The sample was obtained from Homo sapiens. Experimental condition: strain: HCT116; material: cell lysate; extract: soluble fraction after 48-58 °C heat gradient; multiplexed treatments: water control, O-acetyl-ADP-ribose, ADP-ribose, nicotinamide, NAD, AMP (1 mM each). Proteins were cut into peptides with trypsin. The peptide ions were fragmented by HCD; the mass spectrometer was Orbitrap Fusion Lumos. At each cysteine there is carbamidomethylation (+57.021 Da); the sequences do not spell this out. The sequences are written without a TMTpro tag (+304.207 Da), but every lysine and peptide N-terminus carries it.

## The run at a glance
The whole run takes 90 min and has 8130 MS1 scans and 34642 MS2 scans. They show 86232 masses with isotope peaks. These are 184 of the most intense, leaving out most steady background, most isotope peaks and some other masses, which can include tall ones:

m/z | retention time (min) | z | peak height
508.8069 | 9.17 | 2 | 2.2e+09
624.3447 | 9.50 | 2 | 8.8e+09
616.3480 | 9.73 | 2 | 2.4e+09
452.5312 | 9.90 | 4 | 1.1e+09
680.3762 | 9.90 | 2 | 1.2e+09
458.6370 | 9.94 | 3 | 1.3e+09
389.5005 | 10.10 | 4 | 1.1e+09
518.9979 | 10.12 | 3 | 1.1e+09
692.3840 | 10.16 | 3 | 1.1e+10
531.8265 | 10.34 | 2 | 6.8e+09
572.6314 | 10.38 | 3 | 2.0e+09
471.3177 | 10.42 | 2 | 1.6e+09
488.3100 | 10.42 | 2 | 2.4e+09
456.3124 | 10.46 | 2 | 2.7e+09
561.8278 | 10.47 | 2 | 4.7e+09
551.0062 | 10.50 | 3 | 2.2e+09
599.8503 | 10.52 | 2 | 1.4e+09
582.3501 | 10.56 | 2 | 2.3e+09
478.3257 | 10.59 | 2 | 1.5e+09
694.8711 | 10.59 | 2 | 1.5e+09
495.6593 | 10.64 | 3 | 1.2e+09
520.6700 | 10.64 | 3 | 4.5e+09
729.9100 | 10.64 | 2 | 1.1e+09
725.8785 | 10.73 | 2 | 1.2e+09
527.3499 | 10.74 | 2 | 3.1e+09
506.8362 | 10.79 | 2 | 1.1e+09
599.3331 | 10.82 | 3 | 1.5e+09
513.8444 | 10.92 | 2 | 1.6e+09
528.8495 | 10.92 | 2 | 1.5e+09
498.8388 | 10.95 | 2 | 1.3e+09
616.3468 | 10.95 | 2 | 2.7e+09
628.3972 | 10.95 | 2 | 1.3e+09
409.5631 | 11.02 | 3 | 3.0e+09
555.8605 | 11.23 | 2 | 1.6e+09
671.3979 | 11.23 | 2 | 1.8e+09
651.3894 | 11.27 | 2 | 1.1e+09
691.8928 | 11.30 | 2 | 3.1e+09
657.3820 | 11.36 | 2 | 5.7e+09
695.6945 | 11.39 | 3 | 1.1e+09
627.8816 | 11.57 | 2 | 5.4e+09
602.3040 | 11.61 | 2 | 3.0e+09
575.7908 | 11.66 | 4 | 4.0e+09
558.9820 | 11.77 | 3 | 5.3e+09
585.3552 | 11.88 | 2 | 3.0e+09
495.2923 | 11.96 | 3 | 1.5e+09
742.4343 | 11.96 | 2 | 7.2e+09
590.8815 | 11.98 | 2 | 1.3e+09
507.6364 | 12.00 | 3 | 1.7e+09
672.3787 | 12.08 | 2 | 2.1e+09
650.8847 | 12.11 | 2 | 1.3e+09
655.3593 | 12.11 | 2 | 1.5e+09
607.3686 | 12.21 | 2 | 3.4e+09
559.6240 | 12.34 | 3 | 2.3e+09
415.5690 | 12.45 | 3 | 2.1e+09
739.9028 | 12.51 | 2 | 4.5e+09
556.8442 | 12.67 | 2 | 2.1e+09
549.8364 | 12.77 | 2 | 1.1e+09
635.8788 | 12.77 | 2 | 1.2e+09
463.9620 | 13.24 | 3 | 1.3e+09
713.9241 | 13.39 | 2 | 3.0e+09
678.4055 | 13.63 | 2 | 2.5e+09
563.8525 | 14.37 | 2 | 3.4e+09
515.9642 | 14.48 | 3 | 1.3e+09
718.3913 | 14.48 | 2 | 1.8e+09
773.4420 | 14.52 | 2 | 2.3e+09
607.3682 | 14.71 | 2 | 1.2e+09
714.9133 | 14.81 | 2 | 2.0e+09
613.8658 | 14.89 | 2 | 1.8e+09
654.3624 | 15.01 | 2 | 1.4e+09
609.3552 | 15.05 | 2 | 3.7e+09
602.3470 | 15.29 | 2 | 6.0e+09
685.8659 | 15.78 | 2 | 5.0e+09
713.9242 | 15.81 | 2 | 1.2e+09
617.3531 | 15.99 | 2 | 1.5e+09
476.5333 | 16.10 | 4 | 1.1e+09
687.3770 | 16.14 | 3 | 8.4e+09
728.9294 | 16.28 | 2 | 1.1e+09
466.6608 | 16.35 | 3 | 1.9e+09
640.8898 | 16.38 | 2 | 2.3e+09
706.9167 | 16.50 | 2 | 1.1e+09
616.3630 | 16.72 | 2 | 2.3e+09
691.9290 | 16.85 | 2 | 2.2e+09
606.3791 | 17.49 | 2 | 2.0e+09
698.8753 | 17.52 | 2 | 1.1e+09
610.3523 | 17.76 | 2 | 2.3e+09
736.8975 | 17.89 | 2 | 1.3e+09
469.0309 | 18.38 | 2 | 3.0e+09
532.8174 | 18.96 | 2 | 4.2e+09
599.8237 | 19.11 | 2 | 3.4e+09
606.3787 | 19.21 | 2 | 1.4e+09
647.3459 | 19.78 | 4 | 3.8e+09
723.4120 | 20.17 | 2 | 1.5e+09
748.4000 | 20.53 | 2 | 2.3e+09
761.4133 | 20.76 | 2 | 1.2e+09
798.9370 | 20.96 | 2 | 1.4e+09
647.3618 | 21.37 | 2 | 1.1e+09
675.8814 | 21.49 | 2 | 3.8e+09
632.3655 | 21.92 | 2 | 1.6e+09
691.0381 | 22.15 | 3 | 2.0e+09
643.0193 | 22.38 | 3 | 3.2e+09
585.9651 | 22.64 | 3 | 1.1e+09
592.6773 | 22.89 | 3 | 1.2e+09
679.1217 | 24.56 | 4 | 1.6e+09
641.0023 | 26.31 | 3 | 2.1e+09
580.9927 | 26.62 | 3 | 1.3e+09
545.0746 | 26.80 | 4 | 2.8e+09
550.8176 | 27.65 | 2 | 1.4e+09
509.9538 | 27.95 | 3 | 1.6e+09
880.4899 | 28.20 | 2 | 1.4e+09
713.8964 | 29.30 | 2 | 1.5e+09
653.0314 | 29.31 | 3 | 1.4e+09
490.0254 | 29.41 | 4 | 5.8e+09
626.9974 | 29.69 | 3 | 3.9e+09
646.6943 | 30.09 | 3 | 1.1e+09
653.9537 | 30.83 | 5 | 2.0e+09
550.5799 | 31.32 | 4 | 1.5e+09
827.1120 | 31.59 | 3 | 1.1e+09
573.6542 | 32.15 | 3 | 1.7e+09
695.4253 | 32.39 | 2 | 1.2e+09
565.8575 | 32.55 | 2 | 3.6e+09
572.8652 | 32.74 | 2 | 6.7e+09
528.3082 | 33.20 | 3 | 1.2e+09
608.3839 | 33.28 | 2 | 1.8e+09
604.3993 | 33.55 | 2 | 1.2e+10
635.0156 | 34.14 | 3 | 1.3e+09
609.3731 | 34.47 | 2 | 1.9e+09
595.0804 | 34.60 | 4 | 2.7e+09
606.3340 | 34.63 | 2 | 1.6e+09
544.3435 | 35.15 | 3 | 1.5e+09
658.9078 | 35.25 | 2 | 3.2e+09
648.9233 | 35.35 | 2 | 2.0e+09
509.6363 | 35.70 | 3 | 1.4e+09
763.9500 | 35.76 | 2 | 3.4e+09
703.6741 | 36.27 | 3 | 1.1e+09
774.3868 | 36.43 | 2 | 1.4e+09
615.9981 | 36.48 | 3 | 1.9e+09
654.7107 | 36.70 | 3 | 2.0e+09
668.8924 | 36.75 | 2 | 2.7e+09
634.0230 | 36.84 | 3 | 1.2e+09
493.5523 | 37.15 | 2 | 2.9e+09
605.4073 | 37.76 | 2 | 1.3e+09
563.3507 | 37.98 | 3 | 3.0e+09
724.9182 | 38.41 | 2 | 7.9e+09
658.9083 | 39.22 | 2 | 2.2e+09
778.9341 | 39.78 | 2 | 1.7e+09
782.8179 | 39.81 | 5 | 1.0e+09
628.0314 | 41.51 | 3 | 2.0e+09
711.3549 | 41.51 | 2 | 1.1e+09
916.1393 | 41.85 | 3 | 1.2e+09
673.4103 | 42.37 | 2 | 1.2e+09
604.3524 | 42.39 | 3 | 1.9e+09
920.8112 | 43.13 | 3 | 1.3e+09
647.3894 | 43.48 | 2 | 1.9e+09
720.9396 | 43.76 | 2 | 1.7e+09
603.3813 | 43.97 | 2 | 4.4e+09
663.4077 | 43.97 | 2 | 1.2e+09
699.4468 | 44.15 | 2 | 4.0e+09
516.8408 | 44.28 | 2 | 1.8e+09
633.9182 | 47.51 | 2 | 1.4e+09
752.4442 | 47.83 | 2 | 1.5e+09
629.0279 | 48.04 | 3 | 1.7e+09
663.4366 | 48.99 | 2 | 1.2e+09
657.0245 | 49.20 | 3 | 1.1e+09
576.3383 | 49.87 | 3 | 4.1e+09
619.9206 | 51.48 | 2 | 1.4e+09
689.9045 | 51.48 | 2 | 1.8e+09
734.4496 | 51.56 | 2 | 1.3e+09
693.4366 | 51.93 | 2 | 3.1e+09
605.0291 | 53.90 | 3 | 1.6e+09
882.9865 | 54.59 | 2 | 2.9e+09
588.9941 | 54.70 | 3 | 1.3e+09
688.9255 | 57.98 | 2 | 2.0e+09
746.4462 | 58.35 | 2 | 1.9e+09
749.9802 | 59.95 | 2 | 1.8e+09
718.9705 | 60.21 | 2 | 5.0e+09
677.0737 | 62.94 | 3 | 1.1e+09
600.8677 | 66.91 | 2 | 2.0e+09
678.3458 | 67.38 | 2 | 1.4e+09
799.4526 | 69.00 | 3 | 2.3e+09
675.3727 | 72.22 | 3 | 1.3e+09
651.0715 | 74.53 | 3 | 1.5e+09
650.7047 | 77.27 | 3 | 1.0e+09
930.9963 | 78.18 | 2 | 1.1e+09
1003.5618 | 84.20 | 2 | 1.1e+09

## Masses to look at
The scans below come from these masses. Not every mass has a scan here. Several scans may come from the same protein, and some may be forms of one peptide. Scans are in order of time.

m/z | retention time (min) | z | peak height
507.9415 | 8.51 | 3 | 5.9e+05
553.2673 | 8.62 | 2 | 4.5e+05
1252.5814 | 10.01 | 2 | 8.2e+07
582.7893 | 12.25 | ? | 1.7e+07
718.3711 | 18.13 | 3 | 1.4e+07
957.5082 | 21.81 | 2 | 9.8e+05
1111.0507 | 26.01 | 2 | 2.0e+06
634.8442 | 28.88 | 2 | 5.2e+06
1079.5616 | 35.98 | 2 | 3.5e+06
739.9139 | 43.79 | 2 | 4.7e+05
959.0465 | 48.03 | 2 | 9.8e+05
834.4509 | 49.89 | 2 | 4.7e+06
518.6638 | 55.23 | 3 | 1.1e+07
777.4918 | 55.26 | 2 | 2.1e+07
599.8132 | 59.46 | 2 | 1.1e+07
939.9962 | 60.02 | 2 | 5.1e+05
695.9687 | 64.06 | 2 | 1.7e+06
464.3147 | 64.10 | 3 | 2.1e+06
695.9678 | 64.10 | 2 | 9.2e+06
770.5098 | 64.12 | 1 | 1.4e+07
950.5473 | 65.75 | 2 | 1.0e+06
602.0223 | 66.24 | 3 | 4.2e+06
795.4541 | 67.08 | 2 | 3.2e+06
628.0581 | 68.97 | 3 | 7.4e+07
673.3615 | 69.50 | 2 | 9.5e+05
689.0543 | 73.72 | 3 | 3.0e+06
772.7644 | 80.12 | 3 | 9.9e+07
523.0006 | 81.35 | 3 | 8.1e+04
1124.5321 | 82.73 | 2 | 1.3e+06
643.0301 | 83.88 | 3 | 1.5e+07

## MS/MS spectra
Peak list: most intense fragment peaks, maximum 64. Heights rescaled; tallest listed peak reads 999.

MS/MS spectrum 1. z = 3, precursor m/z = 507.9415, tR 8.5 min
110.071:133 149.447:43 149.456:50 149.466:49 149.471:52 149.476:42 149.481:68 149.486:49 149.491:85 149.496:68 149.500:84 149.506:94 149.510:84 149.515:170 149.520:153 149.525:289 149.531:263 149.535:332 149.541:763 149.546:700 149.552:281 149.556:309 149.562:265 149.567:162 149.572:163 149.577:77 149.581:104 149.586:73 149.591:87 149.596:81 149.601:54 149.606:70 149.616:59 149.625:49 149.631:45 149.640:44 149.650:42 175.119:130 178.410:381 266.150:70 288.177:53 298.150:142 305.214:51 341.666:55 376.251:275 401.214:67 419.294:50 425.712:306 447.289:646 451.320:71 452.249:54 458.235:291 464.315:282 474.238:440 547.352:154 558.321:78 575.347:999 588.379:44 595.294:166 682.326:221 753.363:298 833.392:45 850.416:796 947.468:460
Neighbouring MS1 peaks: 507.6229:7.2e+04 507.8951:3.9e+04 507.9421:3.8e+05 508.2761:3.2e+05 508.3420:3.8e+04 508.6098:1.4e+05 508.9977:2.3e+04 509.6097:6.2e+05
Proposed sequence: AAQPPASHGPER (99%)
Peak identities:
175.119	y1
401.214	y3
458.235	y4
595.294	y5
298.150	y5++
682.326	y6
341.666	y6++
753.363	y7
850.416	y8
425.712	y8++
947.468	y9
474.238	y9++
376.251	b1
447.289	b2
575.347	b3
833.392	y8-NH3
558.321	b3-NH3
419.294	a2
547.352	a3
266.150	int PPA
110.071	immonium H
305.214	tag ion

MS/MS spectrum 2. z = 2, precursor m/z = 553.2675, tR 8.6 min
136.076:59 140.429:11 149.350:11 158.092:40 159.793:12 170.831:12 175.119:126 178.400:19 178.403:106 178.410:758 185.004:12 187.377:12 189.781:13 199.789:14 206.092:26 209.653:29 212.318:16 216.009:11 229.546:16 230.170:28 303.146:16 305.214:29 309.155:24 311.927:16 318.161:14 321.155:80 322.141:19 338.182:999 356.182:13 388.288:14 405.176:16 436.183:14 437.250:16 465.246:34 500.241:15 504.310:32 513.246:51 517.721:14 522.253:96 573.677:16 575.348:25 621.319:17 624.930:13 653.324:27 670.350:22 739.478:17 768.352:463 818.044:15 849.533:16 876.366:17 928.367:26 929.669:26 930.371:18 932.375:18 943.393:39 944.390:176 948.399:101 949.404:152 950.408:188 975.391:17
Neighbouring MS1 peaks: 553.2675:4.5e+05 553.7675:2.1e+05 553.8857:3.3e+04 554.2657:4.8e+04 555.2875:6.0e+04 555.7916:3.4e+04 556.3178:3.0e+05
Proposed sequence: GSGM(ox)DYR (95%)
Peak identities:
175.119	y1
338.182	y2
653.324	b4
768.352	b5
158.092	y1-NH3
321.155	y2-NH3
436.183	y3-NH3
136.076	immonium Y
305.214	tag ion

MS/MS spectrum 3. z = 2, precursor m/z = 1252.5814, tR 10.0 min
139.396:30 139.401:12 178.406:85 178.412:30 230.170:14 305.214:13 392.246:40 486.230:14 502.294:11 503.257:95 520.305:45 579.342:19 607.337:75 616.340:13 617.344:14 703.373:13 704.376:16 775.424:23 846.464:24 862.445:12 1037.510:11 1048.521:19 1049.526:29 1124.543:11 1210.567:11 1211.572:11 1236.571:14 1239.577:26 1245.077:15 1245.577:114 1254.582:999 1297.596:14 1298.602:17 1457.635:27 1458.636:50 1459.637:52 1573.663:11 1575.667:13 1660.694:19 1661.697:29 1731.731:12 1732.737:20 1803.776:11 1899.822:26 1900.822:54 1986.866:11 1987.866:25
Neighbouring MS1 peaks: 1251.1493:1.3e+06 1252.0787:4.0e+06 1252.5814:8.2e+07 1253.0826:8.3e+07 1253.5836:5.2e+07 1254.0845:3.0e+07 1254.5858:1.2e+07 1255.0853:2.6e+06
Proposed sequence: SQSPAASDCSSSSSSASLPSSGR (90%)
Peak identities:
503.257	y5
616.340	y6
703.373	y7
392.246	b1
520.305	b2
607.337	b3
775.424	b5
846.464	b6
1048.521	b8
486.230	y5-NH3
502.294	b2-H2O
579.342	a3
305.214	tag ion

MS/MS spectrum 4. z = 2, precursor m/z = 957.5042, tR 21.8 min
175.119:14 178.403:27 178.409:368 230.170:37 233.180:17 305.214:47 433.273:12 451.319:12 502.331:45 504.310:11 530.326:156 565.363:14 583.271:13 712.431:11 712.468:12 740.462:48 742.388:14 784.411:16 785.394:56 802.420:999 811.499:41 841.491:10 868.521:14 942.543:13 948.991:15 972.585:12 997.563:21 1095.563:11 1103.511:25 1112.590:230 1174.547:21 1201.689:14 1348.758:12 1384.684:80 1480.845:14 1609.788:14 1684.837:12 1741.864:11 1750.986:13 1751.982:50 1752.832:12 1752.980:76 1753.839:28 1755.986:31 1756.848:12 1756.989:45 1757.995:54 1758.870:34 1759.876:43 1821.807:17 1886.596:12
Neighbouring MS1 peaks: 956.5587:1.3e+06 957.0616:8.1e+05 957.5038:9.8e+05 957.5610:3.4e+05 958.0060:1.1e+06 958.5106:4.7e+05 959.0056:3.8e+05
Proposed sequence: PQPLAGEDPPAYQAR (99%)
Peak identities:
175.119	y1
802.420	y7
1103.511	y10
1174.547	y11
1384.684	y13
530.326	b2
740.462	b4
811.499	b5
868.521	b6
997.563	b7
1112.590	b8
785.394	y7-NH3
1095.563	b8-NH3
502.331	a2
712.468	a4
948.991	prec-NH3++
583.271	int PLAGED
305.214	tag ion

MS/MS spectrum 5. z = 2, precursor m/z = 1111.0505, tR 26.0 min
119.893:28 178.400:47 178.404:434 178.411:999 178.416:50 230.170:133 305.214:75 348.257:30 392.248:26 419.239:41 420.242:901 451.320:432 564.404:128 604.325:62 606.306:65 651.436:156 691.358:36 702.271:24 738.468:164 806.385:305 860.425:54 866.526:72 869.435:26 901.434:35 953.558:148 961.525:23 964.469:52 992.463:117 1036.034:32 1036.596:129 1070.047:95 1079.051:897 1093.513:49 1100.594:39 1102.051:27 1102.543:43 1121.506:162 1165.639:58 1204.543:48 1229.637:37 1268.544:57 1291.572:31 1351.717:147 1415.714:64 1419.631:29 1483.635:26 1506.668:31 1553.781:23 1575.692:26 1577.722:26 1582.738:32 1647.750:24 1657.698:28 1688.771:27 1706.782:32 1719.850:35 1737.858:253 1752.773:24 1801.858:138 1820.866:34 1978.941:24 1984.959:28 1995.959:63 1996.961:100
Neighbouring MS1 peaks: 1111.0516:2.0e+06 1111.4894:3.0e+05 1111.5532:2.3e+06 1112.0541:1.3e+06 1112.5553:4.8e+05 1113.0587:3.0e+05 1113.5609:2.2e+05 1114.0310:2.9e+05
Proposed sequence: DPSSDWEM(ox)SQSSIK (99%)
Peak identities:
451.320	y1
564.404	y2
651.436	y3
738.468	y4
866.526	y5
953.558	y6
1100.594	y7
1229.637	y8
1415.714	y9
1801.858	y13
901.434	y13++
420.242	b1
604.325	b3
691.358	b4
806.385	b5
992.463	b6
1121.506	b7
1268.544	b8
1483.635	b10
1657.698	b12
1036.596	y7-CH4SO
1165.639	y8-CH4SO
1351.717	y9-CH4SO
1553.781	y11-CH4SO
1737.858	y13-CH4SO
869.435	y13-CH4SO++
1204.543	b8-CH4SO
1291.572	b9-CH4SO
1419.631	b10-CH4SO
1506.668	b11-CH4SO
1706.782	b13-CH4SO
1752.773	b13-H2O
392.248	a1
964.469	a6
1093.513	a7
1079.051	prec-CH4SO++
1102.051	prec-H2O++
1102.543	prec-NH3++
702.271	int PSSDWE
305.214	tag ion

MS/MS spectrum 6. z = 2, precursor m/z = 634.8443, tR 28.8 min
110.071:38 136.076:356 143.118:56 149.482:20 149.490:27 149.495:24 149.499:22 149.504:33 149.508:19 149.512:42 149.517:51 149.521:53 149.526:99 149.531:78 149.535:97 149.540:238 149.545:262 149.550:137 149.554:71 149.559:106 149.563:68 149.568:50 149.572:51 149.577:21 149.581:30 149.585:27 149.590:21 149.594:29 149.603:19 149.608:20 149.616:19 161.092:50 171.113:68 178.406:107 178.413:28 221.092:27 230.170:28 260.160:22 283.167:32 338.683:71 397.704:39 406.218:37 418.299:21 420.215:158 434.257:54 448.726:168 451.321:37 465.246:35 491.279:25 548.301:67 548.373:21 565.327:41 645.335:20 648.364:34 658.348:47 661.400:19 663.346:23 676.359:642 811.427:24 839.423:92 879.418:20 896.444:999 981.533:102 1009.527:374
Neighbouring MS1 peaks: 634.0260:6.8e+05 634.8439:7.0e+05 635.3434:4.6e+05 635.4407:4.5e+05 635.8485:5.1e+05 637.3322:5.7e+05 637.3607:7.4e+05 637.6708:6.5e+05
Proposed sequence: EGGQYGLVAA (99%)
Peak identities:
161.092	y2
260.160	y3
434.257	b1
491.279	b2
548.301	b3
676.359	b4
839.423	b5
896.444	b6
1009.527	b7
658.348	b4-H2O
879.418	b6-NH3
648.364	a4
811.427	a5
981.533	a7
143.118	int GL-CO
171.113	int GL
221.092	int YG
136.076	immonium Y

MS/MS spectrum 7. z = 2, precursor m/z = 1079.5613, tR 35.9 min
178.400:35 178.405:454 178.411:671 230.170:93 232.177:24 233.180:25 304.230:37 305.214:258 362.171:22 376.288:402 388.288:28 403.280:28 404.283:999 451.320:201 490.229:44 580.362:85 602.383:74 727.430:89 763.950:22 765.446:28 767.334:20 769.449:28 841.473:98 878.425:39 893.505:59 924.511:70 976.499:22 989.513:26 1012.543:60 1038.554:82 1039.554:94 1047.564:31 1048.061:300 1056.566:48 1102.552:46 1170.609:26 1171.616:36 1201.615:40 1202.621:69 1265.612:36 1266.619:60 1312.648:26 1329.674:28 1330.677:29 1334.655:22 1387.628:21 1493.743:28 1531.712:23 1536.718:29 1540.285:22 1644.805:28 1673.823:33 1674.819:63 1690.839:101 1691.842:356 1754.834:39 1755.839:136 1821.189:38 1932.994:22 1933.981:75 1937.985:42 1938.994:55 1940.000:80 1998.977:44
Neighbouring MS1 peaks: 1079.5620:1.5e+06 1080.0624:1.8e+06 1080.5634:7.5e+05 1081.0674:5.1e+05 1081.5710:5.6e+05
Proposed sequence: VPTYQYNM(ox)NFEK (99%)
Peak identities:
451.320	y1
580.362	y2
727.430	y3
841.473	y4
1102.552	y6
1265.612	y7
1754.834	y11
404.283	b1
602.383	b3
765.446	b4
893.505	b5
1056.566	b6
1170.609	b7
924.511	y5-CH4SO
1201.615	y7-CH4SO
1329.674	y8-CH4SO
1690.839	y11-CH4SO
1038.554	b6-H2O
376.288	a1
1047.564	prec-CH4SO++
362.171	int PTY
490.229	int PTYQ
767.334	int PTYQYN
305.214	tag ion
1039.554	b6-H2O 13C
1171.616	b7 13C
1330.677	y8-CH4SO 13C

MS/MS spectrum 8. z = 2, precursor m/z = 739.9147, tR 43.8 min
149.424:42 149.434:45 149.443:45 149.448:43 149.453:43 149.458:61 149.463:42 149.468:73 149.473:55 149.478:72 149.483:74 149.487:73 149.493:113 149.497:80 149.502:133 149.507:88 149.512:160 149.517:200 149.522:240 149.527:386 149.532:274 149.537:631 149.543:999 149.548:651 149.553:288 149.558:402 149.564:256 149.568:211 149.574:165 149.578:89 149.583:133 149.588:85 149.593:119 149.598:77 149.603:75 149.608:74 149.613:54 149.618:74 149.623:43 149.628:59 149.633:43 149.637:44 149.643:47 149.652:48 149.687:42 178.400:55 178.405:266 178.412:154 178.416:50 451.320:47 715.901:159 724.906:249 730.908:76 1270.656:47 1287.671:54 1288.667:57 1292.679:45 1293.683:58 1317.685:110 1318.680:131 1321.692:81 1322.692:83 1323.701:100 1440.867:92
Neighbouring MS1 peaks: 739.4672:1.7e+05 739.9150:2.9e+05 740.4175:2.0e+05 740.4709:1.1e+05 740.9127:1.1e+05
Proposed sequence: unassigned

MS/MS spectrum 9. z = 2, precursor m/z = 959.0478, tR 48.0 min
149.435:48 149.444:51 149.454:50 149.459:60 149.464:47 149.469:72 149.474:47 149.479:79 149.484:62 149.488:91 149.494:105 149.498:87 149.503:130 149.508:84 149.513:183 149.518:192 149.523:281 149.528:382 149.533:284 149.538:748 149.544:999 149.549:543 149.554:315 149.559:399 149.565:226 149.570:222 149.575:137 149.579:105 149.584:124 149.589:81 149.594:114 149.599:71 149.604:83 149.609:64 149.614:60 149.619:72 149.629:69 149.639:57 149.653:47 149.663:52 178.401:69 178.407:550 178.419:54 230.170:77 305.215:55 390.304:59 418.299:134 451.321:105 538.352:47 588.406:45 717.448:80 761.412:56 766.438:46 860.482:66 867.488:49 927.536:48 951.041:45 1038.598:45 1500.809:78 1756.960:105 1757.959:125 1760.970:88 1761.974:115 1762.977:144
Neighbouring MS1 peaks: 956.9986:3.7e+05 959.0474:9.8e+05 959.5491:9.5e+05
Proposed sequence: IGLEYGLTNNSK (80%) / anything else (20%)
Peak identities:
451.321	y1
538.352	y2
766.438	y4
867.488	y5
418.299	b1
588.406	b3
717.448	b4
390.304	a1
305.215	tag ion

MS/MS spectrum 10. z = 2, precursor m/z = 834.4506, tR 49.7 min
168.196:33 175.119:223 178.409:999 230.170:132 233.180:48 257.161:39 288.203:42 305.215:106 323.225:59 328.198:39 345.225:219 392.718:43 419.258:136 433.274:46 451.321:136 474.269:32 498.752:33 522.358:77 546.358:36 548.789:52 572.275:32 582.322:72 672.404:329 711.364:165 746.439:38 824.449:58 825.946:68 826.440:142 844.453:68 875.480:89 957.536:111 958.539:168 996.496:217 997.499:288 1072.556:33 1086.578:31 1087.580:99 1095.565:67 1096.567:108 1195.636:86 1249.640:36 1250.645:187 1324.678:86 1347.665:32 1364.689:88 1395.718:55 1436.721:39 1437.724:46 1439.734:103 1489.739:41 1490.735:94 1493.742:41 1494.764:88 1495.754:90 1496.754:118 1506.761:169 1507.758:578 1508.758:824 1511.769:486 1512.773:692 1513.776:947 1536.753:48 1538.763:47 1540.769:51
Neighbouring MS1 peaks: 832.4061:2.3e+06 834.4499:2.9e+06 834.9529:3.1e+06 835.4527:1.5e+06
Proposed sequence: NYELGDVVEAVR (99%)
Peak identities:
175.119	y1
345.225	y3
474.269	y4
672.404	y6
844.453	y8
957.536	y9
1086.578	y10
1249.640	y11
419.258	b1
582.322	b2
711.364	b3
824.449	b4
996.496	b6
1095.565	b7
257.161	y2-NH3
328.198	y3-NH3
826.440	y8-H2O
305.215	tag ion

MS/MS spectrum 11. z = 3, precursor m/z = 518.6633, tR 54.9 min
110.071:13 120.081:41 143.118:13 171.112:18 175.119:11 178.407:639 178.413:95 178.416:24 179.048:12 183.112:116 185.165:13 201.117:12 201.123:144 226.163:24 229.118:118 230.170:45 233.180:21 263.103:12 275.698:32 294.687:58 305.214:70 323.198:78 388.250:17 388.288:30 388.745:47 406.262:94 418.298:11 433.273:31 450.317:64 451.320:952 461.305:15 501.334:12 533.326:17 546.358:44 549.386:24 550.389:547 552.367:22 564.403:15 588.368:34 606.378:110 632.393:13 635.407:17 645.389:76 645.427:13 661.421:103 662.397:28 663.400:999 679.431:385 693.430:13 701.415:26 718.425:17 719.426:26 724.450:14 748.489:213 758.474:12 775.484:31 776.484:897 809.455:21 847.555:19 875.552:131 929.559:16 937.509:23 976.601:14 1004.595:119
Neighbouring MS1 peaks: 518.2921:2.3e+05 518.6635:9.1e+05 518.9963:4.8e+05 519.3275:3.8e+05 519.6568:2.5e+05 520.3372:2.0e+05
Proposed sequence: TLSGLVEVK (99%)
Peak identities:
451.320	y1
226.163	y1++
550.389	y2
275.698	y2++
679.431	y3
406.262	b1
606.378	b3
663.400	b4
776.484	b5
875.552	b6
1004.595	b7
661.421	y3-H2O
501.334	b2-H2O
588.368	b3-H2O
645.389	b4-H2O
758.474	b5-H2O
635.407	a4
748.489	a5
847.555	a6
976.601	a7
143.118	int GL-CO
171.112	int GL
183.112	int LS-H2O
201.123	int LS
229.118	int VE
305.214	tag ion

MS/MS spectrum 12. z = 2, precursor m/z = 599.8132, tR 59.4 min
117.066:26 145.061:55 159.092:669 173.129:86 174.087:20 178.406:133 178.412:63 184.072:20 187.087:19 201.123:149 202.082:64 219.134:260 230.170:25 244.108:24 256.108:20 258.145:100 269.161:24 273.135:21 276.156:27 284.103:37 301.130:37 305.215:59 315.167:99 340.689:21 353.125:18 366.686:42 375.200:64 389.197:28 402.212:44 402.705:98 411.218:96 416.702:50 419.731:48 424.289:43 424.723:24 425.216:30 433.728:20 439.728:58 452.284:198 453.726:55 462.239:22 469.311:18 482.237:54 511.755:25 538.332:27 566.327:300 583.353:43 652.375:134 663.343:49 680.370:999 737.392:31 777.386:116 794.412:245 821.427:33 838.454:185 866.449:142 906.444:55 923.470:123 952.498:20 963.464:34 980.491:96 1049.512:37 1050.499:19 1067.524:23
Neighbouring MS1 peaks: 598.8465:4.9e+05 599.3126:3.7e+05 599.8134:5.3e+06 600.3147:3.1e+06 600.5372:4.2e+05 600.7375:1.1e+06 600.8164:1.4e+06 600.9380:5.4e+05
Proposed sequence: FNNWGGSL (99%)
Peak identities:
219.134	y2
276.156	y3
452.284	b1
566.327	b2
680.370	b3
866.449	b4
923.470	b5
980.491	b6
1067.524	b7
201.123	y2-H2O
258.145	y3-H2O
315.167	y4-H2O
663.343	b3-NH3
906.444	b5-NH3
963.464	b6-NH3
1049.512	b7-H2O
1050.499	b7-NH3
424.289	a1
538.332	a2
652.375	a3
838.454	a4
952.498	a6
117.066	int GS-CO
145.061	int GS
184.072	int GGS-H2O
202.082	int GGS
244.108	int WG
273.135	int NW-CO
301.130	int NW
159.092	immonium W
305.215	tag ion

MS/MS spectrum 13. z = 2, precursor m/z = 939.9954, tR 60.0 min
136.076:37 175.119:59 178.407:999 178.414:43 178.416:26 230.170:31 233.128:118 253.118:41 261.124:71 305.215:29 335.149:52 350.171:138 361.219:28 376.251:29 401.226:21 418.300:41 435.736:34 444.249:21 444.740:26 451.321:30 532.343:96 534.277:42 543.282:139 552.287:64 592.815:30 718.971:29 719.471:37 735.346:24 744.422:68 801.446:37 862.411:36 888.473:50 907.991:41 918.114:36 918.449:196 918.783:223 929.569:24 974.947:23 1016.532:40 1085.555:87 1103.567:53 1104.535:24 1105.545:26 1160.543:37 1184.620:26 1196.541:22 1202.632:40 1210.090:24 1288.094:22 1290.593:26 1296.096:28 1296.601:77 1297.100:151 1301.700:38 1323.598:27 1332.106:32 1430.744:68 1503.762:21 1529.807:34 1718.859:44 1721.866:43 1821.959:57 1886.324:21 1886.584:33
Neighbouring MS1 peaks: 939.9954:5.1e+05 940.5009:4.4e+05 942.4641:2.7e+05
Proposed sequence: INPDGSQSVVEVPYA (99%)
Peak identities:
253.118	y2
350.171	y3
418.300	b1
532.343	b2
744.422	b4
801.446	b5
888.473	b6
1016.532	b7
1103.567	b8
1202.632	b9
1301.700	b10
1430.744	b11
1529.807	b12
1085.555	b8-H2O
1184.620	b9-H2O
136.076	immonium Y
305.215	tag ion

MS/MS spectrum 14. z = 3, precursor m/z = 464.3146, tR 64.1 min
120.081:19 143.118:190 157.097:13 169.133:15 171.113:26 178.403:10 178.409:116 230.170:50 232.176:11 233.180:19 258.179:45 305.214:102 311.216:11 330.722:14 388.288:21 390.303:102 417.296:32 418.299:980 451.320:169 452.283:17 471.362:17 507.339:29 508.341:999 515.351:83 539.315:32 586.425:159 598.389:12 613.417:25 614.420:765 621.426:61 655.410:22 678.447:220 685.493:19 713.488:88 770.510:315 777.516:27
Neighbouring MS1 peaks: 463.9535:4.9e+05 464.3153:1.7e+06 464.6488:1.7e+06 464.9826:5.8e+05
Proposed sequence: LPVVGIGK (99%)
Peak identities:
451.320	y1
508.341	y2
621.426	y3
311.216	y3++
678.447	y4
777.516	y5
418.299	b1
515.351	b2
614.420	b3
713.488	b4
770.510	b5
390.303	a1
586.425	a3
685.493	a4
143.118	int GI-CO
157.097	int VG
171.113	int GI
305.214	tag ion

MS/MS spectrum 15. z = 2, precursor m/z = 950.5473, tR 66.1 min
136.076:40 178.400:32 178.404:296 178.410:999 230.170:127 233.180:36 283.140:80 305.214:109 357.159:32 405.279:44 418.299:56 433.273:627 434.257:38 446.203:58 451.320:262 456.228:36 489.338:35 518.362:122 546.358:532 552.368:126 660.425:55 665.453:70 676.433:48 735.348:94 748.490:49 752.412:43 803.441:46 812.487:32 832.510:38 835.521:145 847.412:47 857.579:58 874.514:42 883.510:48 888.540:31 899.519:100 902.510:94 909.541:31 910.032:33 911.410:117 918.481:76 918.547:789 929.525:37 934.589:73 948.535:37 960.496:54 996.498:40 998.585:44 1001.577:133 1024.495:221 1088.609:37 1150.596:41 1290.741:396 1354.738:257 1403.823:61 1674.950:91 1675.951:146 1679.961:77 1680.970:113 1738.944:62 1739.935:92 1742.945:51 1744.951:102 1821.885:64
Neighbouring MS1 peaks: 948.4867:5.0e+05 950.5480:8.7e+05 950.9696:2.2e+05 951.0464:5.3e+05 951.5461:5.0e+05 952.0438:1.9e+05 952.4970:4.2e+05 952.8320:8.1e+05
Proposed sequence: QIPCVVSM(ox)LTK (99%)
Peak identities:
451.320	y1
552.368	y2
665.453	y3
812.487	y4
899.519	y5
998.585	y6
1354.738	y9
433.273	b1
546.358	b2
803.441	b4
902.510	b5
1001.577	b6
1088.609	b7
748.490	y4-CH4SO
835.521	y5-CH4SO
934.589	y6-CH4SO
1290.741	y9-CH4SO
1403.823	y10-CH4SO
405.279	a1
518.362	a2
874.514	a5
918.547	prec-CH4SO++
357.159	int PCV
456.228	int PCVV
305.214	tag ion

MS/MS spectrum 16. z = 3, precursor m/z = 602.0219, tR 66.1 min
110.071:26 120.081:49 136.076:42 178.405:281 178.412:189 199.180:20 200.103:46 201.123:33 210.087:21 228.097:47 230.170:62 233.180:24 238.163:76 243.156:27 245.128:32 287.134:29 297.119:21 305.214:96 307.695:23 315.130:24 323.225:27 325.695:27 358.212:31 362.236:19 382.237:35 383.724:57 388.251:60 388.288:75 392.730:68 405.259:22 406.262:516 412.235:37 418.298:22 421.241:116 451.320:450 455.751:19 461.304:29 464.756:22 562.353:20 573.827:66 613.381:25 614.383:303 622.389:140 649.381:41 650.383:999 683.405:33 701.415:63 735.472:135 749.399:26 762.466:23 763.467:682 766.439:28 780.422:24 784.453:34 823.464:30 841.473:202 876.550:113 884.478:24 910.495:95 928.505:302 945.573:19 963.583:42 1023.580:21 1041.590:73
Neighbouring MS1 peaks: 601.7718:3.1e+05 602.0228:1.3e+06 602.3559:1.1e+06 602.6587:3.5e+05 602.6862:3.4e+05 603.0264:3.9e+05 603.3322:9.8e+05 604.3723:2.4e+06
Proposed sequence: TPFLLSGT(-h2o)SYK (85%) / anything else (15%)
Peak identities:
451.320	y1
614.383	y2
307.695	y2++
701.415	y3
784.453	y4
392.730	y4++
841.473	y5
421.241	y5++
928.505	y6
464.756	y6++
1041.590	y7
406.262	b1
650.383	b3
763.467	b4
876.550	b5
963.583	b6
683.405	y3-H2O
766.439	y4-H2O
383.724	y4-H2O++
823.464	y5-H2O
412.235	y5-H2O++
910.495	y6-H2O
455.751	y6-H2O++
1023.580	y7-H2O
945.573	b6-H2O
622.389	a3
735.472	a4
201.123	int LS
210.087	int SGT(-h2o)-H2O
228.097	int SGT(-h2o)
245.128	int PF
315.130	int SGT(-h2o)S
358.212	int PFL
120.081	immonium F
136.076	immonium Y
305.214	tag ion

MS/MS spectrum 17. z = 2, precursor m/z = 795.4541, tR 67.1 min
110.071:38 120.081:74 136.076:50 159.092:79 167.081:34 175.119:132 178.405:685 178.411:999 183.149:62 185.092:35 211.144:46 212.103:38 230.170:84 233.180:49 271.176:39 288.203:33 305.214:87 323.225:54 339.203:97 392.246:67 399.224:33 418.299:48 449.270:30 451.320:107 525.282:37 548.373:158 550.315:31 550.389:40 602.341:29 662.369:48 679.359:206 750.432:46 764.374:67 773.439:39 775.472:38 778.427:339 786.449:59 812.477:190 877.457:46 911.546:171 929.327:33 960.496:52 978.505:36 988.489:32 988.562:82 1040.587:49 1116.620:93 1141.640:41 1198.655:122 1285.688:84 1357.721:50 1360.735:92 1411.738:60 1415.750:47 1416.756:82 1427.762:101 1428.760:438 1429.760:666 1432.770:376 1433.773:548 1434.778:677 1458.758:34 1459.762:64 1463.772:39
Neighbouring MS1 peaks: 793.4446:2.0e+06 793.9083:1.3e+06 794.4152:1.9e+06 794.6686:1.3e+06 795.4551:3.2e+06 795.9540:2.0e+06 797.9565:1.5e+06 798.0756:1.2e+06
Proposed sequence: SGTEVPLQWLR (99%)
Peak identities:
175.119	y1
288.203	y2
602.341	y4
812.477	y6
911.546	y7
1040.587	y8
1141.640	y9
1198.655	y10
392.246	b1
449.270	b2
550.315	b3
679.359	b4
778.427	b5
988.562	b7
1116.620	b8
271.176	y2-NH3
750.432	a5
786.449	prec-H2O++
339.203	int PLQ
525.282	int PLQW
159.092	immonium W
305.214	tag ion

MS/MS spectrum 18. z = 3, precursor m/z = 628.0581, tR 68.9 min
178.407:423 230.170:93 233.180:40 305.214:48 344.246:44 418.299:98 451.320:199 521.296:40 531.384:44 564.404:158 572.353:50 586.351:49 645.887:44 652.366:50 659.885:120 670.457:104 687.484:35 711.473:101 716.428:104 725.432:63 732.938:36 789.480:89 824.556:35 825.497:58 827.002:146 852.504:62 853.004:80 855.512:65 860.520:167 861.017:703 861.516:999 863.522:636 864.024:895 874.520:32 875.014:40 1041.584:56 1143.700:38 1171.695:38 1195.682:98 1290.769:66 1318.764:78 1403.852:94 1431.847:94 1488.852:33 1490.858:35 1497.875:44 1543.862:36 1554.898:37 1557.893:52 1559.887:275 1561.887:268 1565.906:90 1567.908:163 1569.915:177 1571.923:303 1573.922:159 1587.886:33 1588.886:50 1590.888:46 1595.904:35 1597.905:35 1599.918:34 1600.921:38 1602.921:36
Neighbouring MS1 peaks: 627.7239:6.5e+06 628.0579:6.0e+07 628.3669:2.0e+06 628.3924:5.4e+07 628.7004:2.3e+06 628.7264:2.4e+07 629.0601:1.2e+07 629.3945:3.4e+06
Proposed sequence: ILRPGGCLFLK (99%)
Peak identities:
451.320	y1
564.404	y2
711.473	y3
824.556	y4
1195.682	y8
732.938	y10++
418.299	b1
531.384	b2
687.484	b3
344.246	b3++
1171.695	b8
586.351	b8++
1318.764	b9
659.885	b9++
1431.847	b10
716.428	b10++
670.457	b3-NH3
1041.584	b7-NH3
521.296	b7-NH3++
1143.700	a8
1290.769	a9
1403.852	a10
305.214	tag ion

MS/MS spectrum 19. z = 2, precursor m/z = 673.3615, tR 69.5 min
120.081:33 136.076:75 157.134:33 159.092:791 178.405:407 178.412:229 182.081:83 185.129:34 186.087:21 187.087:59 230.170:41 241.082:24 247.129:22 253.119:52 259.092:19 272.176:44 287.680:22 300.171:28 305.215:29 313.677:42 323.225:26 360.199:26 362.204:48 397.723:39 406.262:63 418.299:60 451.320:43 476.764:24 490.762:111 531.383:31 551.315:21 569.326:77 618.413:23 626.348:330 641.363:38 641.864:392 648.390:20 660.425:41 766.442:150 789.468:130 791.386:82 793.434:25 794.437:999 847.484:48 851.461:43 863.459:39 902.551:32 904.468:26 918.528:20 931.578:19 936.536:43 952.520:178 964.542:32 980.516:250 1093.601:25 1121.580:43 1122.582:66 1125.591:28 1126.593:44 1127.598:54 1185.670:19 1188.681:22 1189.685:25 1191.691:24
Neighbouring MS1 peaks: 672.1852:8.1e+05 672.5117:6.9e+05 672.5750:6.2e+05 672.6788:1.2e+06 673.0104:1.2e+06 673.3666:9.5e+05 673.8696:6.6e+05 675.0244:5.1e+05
Proposed sequence: TYGPAWIAY (99%)
Peak identities:
182.081	y1
253.119	y2
406.262	b1
569.326	b2
626.348	b3
794.437	b5
980.516	b6
1093.601	b7
551.315	b2-H2O
766.442	a5
952.520	a6
157.134	int IA-CO
185.129	int IA
272.176	int WI-CO
300.171	int WI
136.076	immonium Y
159.092	immonium W
305.215	tag ion

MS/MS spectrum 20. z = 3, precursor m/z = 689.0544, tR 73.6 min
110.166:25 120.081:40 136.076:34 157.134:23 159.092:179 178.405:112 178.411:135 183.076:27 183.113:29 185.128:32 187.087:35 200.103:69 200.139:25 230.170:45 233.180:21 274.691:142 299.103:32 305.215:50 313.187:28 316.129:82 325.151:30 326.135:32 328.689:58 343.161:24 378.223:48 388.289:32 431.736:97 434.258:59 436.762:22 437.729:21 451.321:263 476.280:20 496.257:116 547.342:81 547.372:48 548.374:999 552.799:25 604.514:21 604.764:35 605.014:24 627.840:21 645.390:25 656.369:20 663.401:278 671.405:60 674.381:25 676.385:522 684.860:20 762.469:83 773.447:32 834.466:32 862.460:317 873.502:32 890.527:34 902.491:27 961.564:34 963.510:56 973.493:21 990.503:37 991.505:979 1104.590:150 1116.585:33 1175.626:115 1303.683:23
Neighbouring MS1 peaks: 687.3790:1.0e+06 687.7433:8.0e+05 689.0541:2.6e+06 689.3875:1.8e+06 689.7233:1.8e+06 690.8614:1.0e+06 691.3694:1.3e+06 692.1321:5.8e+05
Proposed sequence: ELEWEIAQVDPK (99%)
Peak identities:
451.321	y1
548.374	y2
274.691	y2++
663.401	y3
762.469	y4
890.527	y5
961.564	y6
434.258	b1
547.342	b2
676.385	b3
862.460	b4
991.505	b5
1104.590	b6
1175.626	b7
1303.683	b8
645.390	y3-H2O
873.502	y5-NH3
436.762	y5-H2O++
973.493	b5-H2O
834.466	a4
963.510	a5
157.134	int IA-CO
185.128	int IA
200.103	int AQ
313.187	int IAQ
316.129	int EW
343.161	int QVD
159.092	immonium W
305.215	tag ion

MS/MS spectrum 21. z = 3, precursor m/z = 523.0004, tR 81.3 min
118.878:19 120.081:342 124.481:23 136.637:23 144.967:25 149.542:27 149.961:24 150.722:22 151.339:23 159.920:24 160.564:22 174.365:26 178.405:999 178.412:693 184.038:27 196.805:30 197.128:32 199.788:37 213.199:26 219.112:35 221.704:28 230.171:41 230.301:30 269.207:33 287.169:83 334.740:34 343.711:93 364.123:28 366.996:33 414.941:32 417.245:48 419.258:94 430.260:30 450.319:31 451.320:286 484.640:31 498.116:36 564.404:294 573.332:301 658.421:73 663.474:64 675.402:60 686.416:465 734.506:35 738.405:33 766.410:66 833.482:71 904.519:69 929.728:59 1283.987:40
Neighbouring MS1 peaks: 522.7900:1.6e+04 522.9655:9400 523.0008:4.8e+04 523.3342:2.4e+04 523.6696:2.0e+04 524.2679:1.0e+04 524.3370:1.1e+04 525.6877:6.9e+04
Proposed sequence: NPGIFAVLK (99%)
Peak identities:
451.320	y1
564.404	y2
663.474	y3
734.506	y4
419.258	b1
573.332	b3
686.416	b4
833.482	b5
904.519	b6
658.421	a4
120.081	immonium F

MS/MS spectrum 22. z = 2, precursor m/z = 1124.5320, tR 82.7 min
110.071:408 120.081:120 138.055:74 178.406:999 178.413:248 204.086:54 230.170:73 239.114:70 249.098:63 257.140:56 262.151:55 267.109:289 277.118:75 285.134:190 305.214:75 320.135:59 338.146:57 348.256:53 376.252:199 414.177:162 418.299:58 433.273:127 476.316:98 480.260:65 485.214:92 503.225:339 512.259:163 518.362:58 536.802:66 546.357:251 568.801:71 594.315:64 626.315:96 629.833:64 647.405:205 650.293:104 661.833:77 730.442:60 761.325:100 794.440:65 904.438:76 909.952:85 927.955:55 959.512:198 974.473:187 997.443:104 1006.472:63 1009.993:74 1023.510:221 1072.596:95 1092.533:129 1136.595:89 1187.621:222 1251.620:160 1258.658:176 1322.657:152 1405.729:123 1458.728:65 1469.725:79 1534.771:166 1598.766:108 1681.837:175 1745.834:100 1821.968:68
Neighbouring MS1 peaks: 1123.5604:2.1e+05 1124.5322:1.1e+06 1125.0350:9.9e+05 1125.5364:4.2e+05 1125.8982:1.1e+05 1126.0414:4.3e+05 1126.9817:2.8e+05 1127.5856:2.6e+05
Proposed sequence: AGLTM(ox)NDIDAFEFHEAF (99%)
Peak identities:
503.225	y4
650.293	y5
997.443	y8
376.252	b1
433.273	b2
546.357	b3
647.405	b4
794.440	b5
1023.510	b7
1136.595	b8
1251.620	b9
1322.657	b10
1469.725	b11
1598.766	b12
1745.834	b13
1006.472	b15++
485.214	y4-H2O
761.325	y6-H2O
730.442	b5-CH4SO
959.512	b7-CH4SO
1072.596	b8-CH4SO
1187.621	b9-CH4SO
1258.658	b10-CH4SO
1405.729	b11-CH4SO
1534.771	b12-CH4SO
1681.837	b13-CH4SO
348.256	a1
518.362	a3
1092.533	prec-CH4SO++
320.135	int HEA-H2O
338.146	int HEA
414.177	int EFH
110.071	immonium H
120.081	immonium F
305.214	tag ion

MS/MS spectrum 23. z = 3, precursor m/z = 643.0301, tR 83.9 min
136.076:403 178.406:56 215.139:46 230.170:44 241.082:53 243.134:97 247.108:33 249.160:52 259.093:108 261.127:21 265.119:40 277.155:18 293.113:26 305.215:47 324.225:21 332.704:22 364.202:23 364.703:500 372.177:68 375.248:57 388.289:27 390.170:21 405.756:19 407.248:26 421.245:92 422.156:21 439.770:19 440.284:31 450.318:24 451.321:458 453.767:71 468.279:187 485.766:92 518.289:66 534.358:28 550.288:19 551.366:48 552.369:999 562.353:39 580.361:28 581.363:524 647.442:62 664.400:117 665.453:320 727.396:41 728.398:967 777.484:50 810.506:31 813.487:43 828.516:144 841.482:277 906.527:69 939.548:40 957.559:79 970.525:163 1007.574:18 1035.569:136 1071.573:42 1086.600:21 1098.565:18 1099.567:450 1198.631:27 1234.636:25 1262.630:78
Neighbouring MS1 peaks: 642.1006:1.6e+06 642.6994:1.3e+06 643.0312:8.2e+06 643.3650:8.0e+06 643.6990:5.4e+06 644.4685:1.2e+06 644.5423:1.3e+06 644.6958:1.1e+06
Proposed sequence: YLM(ox)IEEYLTK (99%)
Peak identities:
451.321	y1
552.369	y2
665.453	y3
828.516	y4
957.559	y5
1086.600	y6
468.279	b1
581.363	b2
728.398	b3
841.482	b4
970.525	b5
1099.567	b6
1262.630	b7
534.358	y2-H2O
647.442	y3-H2O
324.225	y3-H2O++
810.506	y4-H2O
405.756	y4-H2O++
939.548	y5-H2O
664.400	b3-CH4SO
777.484	b4-CH4SO
906.527	b5-CH4SO
1035.569	b6-CH4SO
1198.631	b7-CH4SO
440.284	a1
813.487	a4
1071.573	a6
1234.636	a7
215.139	int LT
241.082	int EE-H2O
243.134	int IE
249.160	int YL-CO
259.093	int EE
261.127	int LM(ox)
265.119	int EY-CO
277.155	int YL
293.113	int EY
372.177	int IEE
390.170	int M(ox)IE
422.156	int EEY
136.076	immonium Y
305.215	tag ion

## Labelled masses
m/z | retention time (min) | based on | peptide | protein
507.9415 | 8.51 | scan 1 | AAQPPASHGPER | BAG3
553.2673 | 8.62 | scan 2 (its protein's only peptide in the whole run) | GSGM(ox)DYR | ROR2 (rests on one peptide)
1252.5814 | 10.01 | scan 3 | SQSPAASDCSSSSSSASLPSSGR | BAG3
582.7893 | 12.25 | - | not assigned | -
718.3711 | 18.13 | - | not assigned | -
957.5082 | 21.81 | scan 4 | PQPLAGEDPPAYQAR | RNF31
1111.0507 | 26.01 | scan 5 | DPSSDWEM(ox)SQSSIK | CDC16
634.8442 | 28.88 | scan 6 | EGGQYGLVAA | HADHB
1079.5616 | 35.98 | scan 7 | VPTYQYNM(ox)NFEK | CASP7
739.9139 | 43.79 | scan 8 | not assigned | -
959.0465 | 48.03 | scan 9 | IGLEYGLTNNSK (uncertain) | CDC16, if the peptide is right
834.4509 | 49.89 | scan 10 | NYELGDVVEAVR | RNF31
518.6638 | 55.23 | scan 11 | TLSGLVEVK | CIAPIN1
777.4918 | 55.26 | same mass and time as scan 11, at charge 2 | TLSGLVEVK | CIAPIN1
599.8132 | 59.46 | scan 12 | FNNWGGSL | HADHB
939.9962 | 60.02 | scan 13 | INPDGSQSVVEVPYA | CNPY2
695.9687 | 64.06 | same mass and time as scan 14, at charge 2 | LPVVGIGK | TRMT13
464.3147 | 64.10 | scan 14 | LPVVGIGK | TRMT13
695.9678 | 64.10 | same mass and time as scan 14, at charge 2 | LPVVGIGK | TRMT13
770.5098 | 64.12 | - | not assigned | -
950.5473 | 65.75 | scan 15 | QIPCVVSM(ox)LTK | CASP7
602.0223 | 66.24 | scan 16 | TPFLLSGT(-h2o)SYK | HADHB
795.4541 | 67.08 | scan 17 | SGTEVPLQWLR | RNF31
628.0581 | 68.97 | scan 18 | ILRPGGCLFLK | CIAPIN1
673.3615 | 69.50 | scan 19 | TYGPAWIAY | CDC16
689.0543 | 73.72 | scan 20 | ELEWEIAQVDPK | CNPY2
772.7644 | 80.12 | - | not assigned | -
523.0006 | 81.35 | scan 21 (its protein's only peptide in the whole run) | NPGIFAVLK | SPTLC1 (rests on one peptide)
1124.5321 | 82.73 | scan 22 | AGLTM(ox)NDIDAFEFHEAF | HADHB
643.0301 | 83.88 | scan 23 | YLM(ox)IEEYLTK | BAG3

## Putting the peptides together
- Scans 1, 3 and 23: 3 peptides of BAG family molecular chaperone regulator 3 (BAG3, O95817). These scans cover residues 159-193 and 451-460 of its 575 residues.
- Scans 4, 10 and 17: 3 peptides of E3 ubiquitin-protein ligase RNF31 (RNF31, Q96EP0). These scans cover residues 515-525, 672-683 and 1038-1052 of its 1072 residues.
- Scans 5 and 19: 2 peptides of Cell division cycle protein 16 homolog (CDC16, Q13042). These scans cover residues 116-129 and 332-340 of its 620 residues. Scan 9 may belong here too.
- Scans 6, 12, 16 and 22: 4 peptides of Trifunctional enzyme subunit beta, mitochondrial (HADHB, P55084). These scans cover residues 62-72, 366-382, 417-424 and 448-457 of its 474 residues.
- Scans 7 and 15: 2 peptides of Caspase-7 (CASP7, P55210). These scans cover residues 55-66 and 287-297 of its 303 residues.
- Scans 11 and 18: 2 peptides of Anamorsin (CIAPIN1, Q6FI81). These scans cover residues 86-96 and 120-128 of its 312 residues.
- Scans 13 and 20: 2 peptides of Protein canopy homolog 2 (CNPY2, Q9Y2B0). These scans cover residues 37-48 and 58-72 of its 182 residues.